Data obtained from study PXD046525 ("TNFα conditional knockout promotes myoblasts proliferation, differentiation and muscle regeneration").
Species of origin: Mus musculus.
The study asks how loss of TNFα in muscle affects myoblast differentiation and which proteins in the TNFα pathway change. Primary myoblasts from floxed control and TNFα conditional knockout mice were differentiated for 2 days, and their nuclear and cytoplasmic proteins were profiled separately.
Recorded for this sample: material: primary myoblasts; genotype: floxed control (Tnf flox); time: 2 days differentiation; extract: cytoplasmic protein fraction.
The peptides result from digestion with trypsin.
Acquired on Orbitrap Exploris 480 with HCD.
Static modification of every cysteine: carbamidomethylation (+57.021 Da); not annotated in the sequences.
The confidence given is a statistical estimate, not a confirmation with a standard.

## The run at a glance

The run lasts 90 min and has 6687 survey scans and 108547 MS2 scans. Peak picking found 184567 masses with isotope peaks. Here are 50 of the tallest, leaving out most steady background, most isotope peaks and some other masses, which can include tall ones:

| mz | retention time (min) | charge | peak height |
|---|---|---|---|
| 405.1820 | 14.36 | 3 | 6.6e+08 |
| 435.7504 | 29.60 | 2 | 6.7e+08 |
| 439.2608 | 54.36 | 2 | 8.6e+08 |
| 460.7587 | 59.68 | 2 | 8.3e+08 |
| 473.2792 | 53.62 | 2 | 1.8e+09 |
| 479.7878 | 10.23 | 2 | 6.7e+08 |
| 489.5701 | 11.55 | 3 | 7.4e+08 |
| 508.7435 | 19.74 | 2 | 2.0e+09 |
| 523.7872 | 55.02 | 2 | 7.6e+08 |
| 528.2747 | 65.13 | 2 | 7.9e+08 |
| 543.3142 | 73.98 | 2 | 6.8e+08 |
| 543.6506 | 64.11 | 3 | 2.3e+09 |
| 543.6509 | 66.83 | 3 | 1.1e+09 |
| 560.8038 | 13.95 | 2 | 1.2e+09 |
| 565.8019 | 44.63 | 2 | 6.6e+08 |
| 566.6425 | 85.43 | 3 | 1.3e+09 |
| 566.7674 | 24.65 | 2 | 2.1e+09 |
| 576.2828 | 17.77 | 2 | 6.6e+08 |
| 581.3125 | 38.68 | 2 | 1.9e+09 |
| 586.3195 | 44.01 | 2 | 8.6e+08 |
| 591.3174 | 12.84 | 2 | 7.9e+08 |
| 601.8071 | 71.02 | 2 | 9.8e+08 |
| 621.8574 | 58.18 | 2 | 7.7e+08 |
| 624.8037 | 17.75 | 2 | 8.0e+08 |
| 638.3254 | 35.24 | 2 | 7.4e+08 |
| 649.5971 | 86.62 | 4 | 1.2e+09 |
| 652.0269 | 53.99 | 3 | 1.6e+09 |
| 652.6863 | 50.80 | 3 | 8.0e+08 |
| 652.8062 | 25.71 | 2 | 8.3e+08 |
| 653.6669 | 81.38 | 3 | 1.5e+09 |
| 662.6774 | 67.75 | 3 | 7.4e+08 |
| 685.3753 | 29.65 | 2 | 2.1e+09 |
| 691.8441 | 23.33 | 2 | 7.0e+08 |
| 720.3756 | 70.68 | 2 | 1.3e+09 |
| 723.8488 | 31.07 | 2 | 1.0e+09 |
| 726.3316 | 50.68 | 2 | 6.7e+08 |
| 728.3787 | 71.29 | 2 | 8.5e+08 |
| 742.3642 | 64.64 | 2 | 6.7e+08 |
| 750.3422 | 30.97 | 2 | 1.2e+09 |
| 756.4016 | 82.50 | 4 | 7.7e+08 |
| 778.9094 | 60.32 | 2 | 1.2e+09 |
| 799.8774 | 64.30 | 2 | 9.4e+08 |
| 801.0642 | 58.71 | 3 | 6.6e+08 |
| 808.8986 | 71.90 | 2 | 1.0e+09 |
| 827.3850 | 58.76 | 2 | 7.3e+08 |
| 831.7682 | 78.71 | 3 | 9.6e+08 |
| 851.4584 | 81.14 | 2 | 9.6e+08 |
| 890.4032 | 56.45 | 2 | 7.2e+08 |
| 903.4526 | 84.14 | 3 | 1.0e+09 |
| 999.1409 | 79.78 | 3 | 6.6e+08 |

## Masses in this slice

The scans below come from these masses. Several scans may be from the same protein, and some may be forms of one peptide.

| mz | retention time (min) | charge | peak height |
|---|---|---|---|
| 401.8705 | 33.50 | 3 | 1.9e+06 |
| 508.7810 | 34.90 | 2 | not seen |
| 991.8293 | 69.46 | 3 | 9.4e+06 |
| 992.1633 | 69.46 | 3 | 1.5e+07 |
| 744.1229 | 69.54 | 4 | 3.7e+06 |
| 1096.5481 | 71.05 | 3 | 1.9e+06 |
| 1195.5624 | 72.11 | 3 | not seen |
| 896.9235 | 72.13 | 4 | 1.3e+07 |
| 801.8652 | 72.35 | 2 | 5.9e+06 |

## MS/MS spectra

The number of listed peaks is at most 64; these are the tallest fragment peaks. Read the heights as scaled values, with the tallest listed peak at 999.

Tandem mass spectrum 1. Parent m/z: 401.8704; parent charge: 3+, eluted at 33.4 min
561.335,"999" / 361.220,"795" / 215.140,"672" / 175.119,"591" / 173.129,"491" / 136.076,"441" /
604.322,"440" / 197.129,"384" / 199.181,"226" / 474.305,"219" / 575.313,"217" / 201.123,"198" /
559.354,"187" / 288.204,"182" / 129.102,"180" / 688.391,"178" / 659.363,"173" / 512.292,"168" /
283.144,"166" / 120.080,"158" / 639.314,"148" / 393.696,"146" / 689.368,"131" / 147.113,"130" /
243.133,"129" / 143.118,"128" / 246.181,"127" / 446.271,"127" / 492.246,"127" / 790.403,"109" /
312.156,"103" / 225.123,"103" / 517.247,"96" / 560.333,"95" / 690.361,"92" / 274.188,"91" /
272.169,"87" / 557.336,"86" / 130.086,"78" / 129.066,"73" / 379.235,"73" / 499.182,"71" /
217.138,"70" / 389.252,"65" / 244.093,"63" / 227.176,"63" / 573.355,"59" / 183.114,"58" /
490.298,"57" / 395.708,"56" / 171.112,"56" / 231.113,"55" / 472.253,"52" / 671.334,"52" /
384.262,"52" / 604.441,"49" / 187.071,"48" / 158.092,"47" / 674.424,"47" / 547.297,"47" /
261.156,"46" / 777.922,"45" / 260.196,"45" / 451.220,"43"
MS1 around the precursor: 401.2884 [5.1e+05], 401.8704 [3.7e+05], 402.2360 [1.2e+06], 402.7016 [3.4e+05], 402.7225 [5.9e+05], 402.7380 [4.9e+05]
Top hit: VAGGEMFSHLR
Certainty: high, 99%
Peak assignments: 120.08 = imm. F, 143.12 = a2, 158.09 = y1-NH3, 171.11 = b2, 175.12 = y1, 288.20 = y2, 395.71 = y6++, 451.22 = y7-H2O++, 512.29 = y4, 517.25 = y9++, 659.36 = y5, 790.40 = y6

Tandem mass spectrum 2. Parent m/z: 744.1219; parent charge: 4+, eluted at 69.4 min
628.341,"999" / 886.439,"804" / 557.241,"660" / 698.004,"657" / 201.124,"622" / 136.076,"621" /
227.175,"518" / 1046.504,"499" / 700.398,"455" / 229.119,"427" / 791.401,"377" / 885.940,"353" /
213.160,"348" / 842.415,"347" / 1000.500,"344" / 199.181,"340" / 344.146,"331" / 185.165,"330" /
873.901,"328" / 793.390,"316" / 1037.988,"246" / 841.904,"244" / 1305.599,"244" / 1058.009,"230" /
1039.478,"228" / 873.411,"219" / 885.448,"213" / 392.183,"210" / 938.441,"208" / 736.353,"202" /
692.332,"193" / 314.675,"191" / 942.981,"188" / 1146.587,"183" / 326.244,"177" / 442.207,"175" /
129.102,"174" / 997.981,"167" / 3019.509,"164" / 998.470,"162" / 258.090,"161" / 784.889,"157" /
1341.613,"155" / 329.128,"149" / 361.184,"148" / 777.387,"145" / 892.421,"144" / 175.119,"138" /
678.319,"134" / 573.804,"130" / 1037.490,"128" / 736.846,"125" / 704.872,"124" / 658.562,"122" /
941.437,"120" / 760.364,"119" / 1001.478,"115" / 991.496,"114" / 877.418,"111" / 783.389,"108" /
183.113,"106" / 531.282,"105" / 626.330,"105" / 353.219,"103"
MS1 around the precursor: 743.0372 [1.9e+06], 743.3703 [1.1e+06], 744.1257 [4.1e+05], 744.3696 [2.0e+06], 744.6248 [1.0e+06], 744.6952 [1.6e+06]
Top hit: LLVPCALDPPNTNCYVCASKPEVTVR
Certainty: fairly high, 90%
Peak assignments: 136.08 = imm. Y, 175.12 = y1, 199.18 = a2, 227.18 = b2, 326.24 = b3, 329.13 = PCA internal, 557.24 = PCALD internal, 573.80 = y10++, 698.00 = y18+++, 700.40 = y6, 704.87 = y12++, 736.35 = y19+++, 784.89 = y13++, 841.90 = y14++, 892.42 = y15++, 997.98 = y17++, 1037.49 = y18-H2O++, 1037.99 = y18-NH3++, 1046.50 = y18++, 1146.59 = y10
Another precursor seems to contribute: DLYANTVLSGGTTM(+15.99)YPGIADR, charge 3, m/z 744.36; its peaks: 229.12 = b2, 361.18 = y3, 392.18 = b3, 628.34 = y6, 791.40 = y7, 938.44 = y8, 1341.61 = y13

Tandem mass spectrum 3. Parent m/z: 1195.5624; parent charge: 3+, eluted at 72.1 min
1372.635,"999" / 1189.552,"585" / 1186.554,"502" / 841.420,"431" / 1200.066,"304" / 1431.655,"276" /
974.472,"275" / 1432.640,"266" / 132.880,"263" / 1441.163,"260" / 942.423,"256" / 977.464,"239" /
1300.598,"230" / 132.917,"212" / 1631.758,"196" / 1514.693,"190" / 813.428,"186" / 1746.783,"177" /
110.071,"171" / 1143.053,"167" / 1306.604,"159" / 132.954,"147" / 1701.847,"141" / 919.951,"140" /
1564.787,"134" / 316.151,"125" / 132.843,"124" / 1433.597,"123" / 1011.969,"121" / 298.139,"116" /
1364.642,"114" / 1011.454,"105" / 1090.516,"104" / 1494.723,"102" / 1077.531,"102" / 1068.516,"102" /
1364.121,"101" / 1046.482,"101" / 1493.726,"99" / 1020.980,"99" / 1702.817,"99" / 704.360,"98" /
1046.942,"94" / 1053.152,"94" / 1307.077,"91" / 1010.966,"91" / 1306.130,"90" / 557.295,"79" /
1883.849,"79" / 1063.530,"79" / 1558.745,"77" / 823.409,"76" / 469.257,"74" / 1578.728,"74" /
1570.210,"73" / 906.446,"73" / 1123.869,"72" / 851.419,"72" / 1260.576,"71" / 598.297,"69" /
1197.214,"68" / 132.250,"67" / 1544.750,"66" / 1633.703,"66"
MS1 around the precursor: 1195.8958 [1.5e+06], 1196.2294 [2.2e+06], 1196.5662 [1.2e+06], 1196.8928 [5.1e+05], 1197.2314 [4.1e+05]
Top hit: ESVLQFHPQANIEAHHDSIMNPDYNVEFFR
Certainty: high, 99%
Peak assignments: 110.07 = imm. H, 298.14 = b3-H2O, 316.15 = b3, 469.26 = y3, 557.30 = b5, 598.30 = y4, 704.36 = b6, 813.43 = a7, 823.41 = b7-H2O, 841.42 = b7, 851.42 = b15++, 919.95 = b16++, 942.42 = y15++, 974.47 = y7, 977.46 = b17++, 1010.97 = y16++, 1011.97 = b18-H2O++, 1020.98 = b18++, 1046.48 = y17++, 1068.52 = b19-H2O++, 1077.53 = b19++, 1090.52 = y27+++, 1143.05 = b20++, 1186.55 = y9, 1189.55 = parent-H2O+++, 1200.07 = b21++, 1300.60 = y10, 1364.12 = y23-NH3++, 1372.64 = y23++, 1431.66 = y11, 1432.64 = y24-NH3++, 1441.16 = y24++, 1493.73 = b13, 1494.72 = b13 iso1, 1514.69 = y25++, 1564.79 = b14, 1570.21 = y26-NH3++, 1578.73 = y26++, 1631.76 = y13, 1701.85 = b15, 1746.78 = y14, 1883.85 = y15

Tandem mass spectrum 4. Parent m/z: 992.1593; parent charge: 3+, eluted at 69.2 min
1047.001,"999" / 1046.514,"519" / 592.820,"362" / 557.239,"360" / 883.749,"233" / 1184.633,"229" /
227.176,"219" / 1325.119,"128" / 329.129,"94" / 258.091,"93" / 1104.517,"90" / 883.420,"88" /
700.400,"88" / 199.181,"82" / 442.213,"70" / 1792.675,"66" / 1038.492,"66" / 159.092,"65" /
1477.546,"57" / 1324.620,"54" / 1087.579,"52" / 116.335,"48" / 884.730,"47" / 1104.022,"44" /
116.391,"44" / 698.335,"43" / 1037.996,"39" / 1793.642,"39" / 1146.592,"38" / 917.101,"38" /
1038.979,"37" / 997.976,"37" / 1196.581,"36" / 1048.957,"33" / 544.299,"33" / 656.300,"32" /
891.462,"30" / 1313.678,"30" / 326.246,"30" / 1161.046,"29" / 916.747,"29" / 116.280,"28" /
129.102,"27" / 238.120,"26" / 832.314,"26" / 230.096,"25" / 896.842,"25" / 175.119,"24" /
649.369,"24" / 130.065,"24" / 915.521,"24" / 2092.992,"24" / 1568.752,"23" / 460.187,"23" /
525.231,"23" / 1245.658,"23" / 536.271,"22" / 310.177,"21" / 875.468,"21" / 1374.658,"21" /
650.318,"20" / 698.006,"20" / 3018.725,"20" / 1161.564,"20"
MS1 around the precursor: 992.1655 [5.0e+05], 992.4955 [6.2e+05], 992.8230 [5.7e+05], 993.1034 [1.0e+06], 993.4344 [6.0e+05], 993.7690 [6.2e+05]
Top hit: LLVPCALDPPN(+0.98)TNCYVCASKPEVTVR
Certainty: very low, 30%
Competing matches: LLVPCALDPPNTN(+0.98)CYVCASKPEVTVR [very low, 30%]
The peaks do not settle the modification site.
Peak assignments (first sequence): 175.12 = y1, 199.18 = a2, 227.18 = b2, 326.25 = b3, 329.13 = PCA internal, 442.21 = PCAL internal, 460.19 = CALD internal, 525.23 = PPN(+0.98)TN internal, 557.24 = PCALD internal, 700.40 = y6, 883.42 = y15-H2O++, 883.75 = y23+++, 915.52 = y8, 1038.00 = y18-H2O++, 1038.49 = y18-NH3++, 1047.00 = y18++, 1104.52 = y19++, 1146.59 = y10, 1161.05 = y20++, 1196.58 = y21++, 1245.66 = y11, 1325.12 = y23++, 1374.66 = y24++, 1568.75 = y13, 2092.99 = y18

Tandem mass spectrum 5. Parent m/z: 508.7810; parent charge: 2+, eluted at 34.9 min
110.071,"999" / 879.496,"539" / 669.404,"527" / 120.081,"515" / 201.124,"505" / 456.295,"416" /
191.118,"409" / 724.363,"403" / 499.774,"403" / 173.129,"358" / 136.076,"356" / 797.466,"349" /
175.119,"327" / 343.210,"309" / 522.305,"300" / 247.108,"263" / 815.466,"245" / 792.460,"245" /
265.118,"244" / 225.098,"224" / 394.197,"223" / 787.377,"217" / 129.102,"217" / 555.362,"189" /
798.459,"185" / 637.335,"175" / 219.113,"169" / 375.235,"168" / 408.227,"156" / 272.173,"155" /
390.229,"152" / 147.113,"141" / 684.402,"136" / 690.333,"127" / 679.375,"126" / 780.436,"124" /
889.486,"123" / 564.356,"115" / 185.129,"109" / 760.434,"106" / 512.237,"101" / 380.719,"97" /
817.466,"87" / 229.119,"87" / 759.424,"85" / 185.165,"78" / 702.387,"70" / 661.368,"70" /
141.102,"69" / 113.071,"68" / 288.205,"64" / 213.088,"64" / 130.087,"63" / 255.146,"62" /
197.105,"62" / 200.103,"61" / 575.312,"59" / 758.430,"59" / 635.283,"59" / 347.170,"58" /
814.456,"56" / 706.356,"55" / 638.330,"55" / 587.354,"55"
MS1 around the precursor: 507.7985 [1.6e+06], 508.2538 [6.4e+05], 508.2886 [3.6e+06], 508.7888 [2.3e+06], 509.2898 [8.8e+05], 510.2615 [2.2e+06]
Top hit: HSLDLIYR
Certainty: high, 98%
Peak assignments: 110.07 = imm. H, 136.08 = imm. Y, 175.12 = y1, 197.11 = a2, 225.10 = b2, 499.77 = parent-H2O++, 564.36 = y4, 661.37 = b6-H2O, 679.38 = b6, 792.46 = y6, 879.50 = y7

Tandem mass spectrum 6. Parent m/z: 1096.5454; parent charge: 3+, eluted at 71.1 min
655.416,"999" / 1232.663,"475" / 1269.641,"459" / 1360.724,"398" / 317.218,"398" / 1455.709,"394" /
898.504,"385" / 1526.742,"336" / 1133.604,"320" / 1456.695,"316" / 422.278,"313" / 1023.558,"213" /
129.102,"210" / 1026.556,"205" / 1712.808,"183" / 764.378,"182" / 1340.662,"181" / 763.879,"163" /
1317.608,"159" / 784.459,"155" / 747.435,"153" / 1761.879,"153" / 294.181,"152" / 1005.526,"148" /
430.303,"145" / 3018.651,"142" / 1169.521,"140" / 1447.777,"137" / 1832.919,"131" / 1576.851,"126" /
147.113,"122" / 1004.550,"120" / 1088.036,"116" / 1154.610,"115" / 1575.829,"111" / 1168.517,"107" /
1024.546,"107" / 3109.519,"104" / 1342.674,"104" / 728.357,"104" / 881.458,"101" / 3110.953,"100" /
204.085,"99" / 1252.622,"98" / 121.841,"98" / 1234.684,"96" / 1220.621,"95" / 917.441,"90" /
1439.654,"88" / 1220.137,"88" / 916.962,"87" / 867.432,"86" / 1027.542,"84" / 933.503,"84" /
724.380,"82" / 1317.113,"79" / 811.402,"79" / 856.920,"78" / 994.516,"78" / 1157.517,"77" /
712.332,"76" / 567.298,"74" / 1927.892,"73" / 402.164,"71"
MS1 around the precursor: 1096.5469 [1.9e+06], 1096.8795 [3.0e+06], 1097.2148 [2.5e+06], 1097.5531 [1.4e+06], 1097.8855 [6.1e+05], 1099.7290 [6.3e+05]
Top hit: KPPVPLDWAEVQSQGEAN(+0.98)ADQQNEPQLGLK
Certainty: high, 99%
Peak assignments: 129.10 = y1-H2O, 147.11 = y1, 294.18 = PPV internal, 317.22 = y3, 402.16 = SQGE internal, 422.28 = b4, 430.30 = y4, 567.30 = b10++, 655.42 = y6, 712.33 = PLDWAE internal, 724.38 = b13++, 728.36 = y13++, 747.44 = b7, 763.88 = y14++, 764.38 = y14++ iso1, 784.46 = y7, 856.92 = y16++, 881.46 = b16++, 898.50 = y8, 916.96 = b17++, 933.50 = b8, 1004.55 = b9, 1026.56 = y9, 1133.60 = b10, 1154.61 = y10, 1169.52 = y22-NH3++, 1232.66 = b11, 1252.62 = y11-NH3, 1269.64 = y11, 1317.11 = b24++, 1317.61 = b24++ iso1, 1340.66 = y12, 1360.72 = b12, 1447.78 = b13, 1455.71 = y13, 1526.74 = y14, 1575.83 = b14, 1712.81 = y16, 1761.88 = b16, 1832.92 = b17, 1927.89 = y18

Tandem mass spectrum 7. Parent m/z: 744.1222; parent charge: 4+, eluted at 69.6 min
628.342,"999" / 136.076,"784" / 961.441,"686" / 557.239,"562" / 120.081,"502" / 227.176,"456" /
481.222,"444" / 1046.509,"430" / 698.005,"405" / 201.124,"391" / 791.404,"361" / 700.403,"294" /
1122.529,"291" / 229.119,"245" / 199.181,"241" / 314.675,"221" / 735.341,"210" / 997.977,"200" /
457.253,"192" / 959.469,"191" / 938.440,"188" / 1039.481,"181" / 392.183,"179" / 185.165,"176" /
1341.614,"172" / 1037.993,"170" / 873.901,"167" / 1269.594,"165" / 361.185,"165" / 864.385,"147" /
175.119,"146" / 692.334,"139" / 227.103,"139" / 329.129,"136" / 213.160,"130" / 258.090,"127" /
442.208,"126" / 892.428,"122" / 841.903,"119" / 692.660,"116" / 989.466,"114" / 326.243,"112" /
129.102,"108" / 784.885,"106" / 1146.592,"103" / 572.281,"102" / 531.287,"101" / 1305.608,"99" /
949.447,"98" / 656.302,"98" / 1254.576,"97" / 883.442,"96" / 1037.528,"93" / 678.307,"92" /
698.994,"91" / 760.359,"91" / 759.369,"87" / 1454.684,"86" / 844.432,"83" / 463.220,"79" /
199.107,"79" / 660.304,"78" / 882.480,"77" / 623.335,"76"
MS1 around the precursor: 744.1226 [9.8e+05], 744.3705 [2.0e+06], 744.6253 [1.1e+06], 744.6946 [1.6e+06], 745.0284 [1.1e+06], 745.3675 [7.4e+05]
The same precursor as scan 2 and at about the same time. The peaks in common include that scan's y6, y10, y13++, y14++, y15++, y17++, y18++ and y18+++.
Top hit: LLVPCALDPPNTNCYVCASKPEVTVR
Certainty: fairly high, 90%
Peak assignments: 136.08 = imm. Y, 175.12 = y1, 199.18 = a2, 227.18 = b2, 326.24 = b3, 329.13 = PCA internal, 557.24 = PCALD internal, 623.34 = y11++, 698.01 = y18+++, 700.40 = y6, 784.89 = y13++, 841.90 = y14++, 882.48 = b8, 892.43 = y15++, 949.45 = y16++, 989.47 = y17-NH3++, 997.98 = y17++, 1037.99 = y18-NH3++, 1046.51 = y18++, 1146.59 = y10
Another precursor seems to contribute: DLYANTVLSGGTTM(+15.99)YPGIADR, charge 3, m/z 744.36; its peaks: 229.12 = b2, 361.19 = y3, 392.18 = b3, 463.22 = b4, 531.29 = y5, 628.34 = y6, 678.31 = b6, 791.40 = y7, 938.44 = y8, 1254.58 = y12, 1341.61 = y13

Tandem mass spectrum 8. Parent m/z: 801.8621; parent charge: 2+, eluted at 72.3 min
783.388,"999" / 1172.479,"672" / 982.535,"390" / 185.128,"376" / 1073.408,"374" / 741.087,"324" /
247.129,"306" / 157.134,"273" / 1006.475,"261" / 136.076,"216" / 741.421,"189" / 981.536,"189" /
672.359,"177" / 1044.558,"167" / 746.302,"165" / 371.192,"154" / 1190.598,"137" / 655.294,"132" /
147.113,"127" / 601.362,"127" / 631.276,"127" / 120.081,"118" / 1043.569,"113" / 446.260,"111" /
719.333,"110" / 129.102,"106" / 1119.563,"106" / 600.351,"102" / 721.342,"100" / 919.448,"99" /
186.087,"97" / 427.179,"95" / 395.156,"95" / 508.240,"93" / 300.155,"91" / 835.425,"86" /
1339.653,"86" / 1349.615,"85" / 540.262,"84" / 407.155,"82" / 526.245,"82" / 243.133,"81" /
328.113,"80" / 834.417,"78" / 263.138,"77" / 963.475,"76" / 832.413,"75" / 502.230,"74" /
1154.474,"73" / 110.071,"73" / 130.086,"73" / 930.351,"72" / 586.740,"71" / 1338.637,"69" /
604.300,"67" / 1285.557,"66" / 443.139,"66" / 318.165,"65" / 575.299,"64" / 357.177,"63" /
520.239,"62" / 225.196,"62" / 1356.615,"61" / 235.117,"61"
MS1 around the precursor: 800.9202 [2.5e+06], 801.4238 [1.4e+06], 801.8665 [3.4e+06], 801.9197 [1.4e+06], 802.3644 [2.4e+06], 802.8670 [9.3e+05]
Top hit: LEQMEDPDDVIALD
Certainty: high, 99%
Peak assignments: 243.13 = b2, 247.13 = y2, 300.16 = y3-H2O, 318.17 = y3, 328.11 = DPD internal, 371.19 = b3, 427.18 = PDDV internal, 443.14 = DPDD internal, 502.23 = b4, 540.26 = PDDVI internal, 631.28 = b5, 746.30 = b6, 1073.41 = b9, 1154.47 = b10-H2O, 1172.48 = b10, 1285.56 = b11
Another precursor seems to contribute: LAVEALSSLDGDLSGR, charge 2, m/z 801.92; its peaks: 185.13 = b2, 604.30 = y6, 719.33 = y7, 832.41 = y8, 919.45 = y9, 1006.48 = y10, 1119.56 = y11, 1190.60 = y12

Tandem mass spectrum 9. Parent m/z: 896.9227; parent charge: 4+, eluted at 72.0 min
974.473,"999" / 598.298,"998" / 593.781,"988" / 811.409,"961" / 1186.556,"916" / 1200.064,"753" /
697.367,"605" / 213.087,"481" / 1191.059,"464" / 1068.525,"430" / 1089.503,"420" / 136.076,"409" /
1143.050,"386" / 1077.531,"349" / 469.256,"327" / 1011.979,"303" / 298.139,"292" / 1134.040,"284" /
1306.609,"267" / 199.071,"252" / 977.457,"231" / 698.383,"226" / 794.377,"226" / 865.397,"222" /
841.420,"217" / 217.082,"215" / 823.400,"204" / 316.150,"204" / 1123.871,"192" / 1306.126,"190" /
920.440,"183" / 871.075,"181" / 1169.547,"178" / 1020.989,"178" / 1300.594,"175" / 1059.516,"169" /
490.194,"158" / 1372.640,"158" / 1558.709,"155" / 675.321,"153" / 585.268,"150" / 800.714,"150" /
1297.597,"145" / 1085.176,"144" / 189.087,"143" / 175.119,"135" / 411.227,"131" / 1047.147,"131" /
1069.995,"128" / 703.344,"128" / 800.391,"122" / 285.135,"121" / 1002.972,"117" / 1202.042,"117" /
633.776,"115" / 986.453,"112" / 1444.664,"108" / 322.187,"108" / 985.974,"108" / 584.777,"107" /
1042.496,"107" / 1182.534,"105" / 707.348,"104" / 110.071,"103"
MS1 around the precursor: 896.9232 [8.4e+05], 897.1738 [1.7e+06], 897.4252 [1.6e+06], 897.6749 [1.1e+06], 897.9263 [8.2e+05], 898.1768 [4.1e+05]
Same neutral mass as scan 3, in a different charge state and at about the same time. Recurring here: that scan's b20++, b21++, y3, y4, y7, y9, y10 and y23++.
Top hit: ESVLQFHPQANIEAHHDSIMNPDYNVEFFR
Certainty: high, 99%
Peak assignments: 110.07 = imm. H, 136.08 = imm. Y, 175.12 = y1, 189.09 = a2, 199.07 = b2-H2O, 213.09 = PD internal, 217.08 = b2, 285.14 = FH internal, 298.14 = b3-H2O, 316.15 = b3, 322.19 = y2, 411.23 = b4-H2O, 469.26 = y3, 490.19 = NPDY internal, 584.78 = y9-H2O++, 585.27 = y9-NH3++, 593.78 = y9++, 598.30 = y4, 697.37 = y5, 794.38 = y6-NH3, 800.39 = b21+++, 811.41 = y6, 823.40 = b7-H2O, 841.42 = b7, 871.08 = b23+++, 974.47 = y7, 977.46 = b17++, 1011.98 = b18-H2O++, 1020.99 = b18++, 1068.53 = b19-H2O++, 1077.53 = b19++, 1089.50 = y8, 1134.04 = b20-H2O++, 1143.05 = b20++, 1186.56 = y9, 1191.06 = b21-H2O++, 1200.06 = b21++, 1297.60 = b23-NH3++, 1300.59 = y10, 1372.64 = y23++, 1444.66 = b25++, 1558.71 = b27++

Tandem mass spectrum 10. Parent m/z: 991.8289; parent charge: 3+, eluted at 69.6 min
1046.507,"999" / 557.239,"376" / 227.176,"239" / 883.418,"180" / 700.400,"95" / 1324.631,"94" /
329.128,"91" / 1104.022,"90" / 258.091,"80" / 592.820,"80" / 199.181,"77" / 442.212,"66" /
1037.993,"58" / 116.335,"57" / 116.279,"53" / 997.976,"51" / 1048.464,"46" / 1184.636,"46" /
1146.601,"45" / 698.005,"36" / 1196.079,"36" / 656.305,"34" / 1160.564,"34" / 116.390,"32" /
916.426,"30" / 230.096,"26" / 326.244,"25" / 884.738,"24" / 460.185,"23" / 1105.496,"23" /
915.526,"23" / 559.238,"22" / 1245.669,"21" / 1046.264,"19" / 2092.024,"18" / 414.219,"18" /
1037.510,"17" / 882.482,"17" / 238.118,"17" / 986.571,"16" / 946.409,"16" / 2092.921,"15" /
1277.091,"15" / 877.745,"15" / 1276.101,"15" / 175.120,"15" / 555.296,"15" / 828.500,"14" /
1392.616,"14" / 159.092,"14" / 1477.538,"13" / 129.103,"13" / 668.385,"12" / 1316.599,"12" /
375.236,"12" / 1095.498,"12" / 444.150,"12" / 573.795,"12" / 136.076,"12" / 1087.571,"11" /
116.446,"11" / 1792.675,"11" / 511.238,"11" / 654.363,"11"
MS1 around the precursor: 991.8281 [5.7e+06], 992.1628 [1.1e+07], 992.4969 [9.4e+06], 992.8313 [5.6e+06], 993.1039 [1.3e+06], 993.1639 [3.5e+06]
The same neutral mass as scan 7, in a different charge state and at about the same time. Shared peaks include scan 7's b2, b3, b8, y1, y6, y10, y17++ and y18++.
Top hit: LLVPCALDPPNTNCYVCASKPEVTVR
Certainty: high, 99%
Peak assignments: 136.08 = imm. Y, 175.12 = y1, 199.18 = a2, 227.18 = b2, 230.10 = PC-CO internal, 258.09 = PC internal, 326.24 = b3, 329.13 = PCA internal, 375.24 = y3, 442.21 = PCAL internal, 460.19 = CALD internal, 557.24 = PCALD internal, 573.80 = y10++, 654.36 = b6, 700.40 = y6, 828.50 = y7, 882.48 = b8, 883.42 = y15-H2O++, 915.53 = y8, 986.57 = y9, 997.98 = y17++, 1037.51 = y18-H2O++, 1037.99 = y18-NH3++, 1046.51 = y18++, 1095.50 = y19-NH3++, 1104.02 = y19++, 1146.60 = y10, 1160.56 = y20++, 1196.08 = y21++, 1245.67 = y11, 1276.10 = y22++, 1324.63 = y23++, 2092.02 = y18

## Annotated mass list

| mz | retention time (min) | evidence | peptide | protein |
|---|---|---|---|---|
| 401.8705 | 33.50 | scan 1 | VAGGEMFSHLR | Prkaca |
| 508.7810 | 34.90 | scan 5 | HSLDLIYR | Prkaca (or a close relative) |
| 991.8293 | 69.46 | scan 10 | LLVPCALDPPNTNCYVCASKPEVTVR | Uba2 |
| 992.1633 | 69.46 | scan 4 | LLVPCALDPPN(+0.98)TNCYVCASKPEVTVR (only a guess) | Uba2, if the peptide is right |
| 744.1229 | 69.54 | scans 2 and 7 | LLVPCALDPPNTNCYVCASKPEVTVR | Uba2 |
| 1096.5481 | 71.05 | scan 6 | KPPVPLDWAEVQSQGEAN(+0.98)ADQQNEPQLGLK | Uba2 |
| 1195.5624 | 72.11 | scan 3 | ESVLQFHPQANIEAHHDSIMNPDYNVEFFR | Uba2 |
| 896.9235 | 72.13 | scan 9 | ESVLQFHPQANIEAHHDSIMNPDYNVEFFR | Uba2 |
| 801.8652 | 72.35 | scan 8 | LEQMEDPDDVIALD | Uba2 |

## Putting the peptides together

- Scans 1 and 5: 2 peptides of cAMP-dependent protein kinase catalytic subunit alpha (Prkaca, P05132). These scans cover residues 124-134 and 159-166 of its 351 residues. 1 of the peptides could also come from a close relative.
- Scans 2, 3, 6, 7, 8, 9 and 10: 4 peptides of SUMO-activating enzyme subunit 2 (Uba2, Q9Z1F9). These scans cover residues 78-107, 277-306, 426-451 and 625-638 of its 638 residues. Scan 4 may belong here too.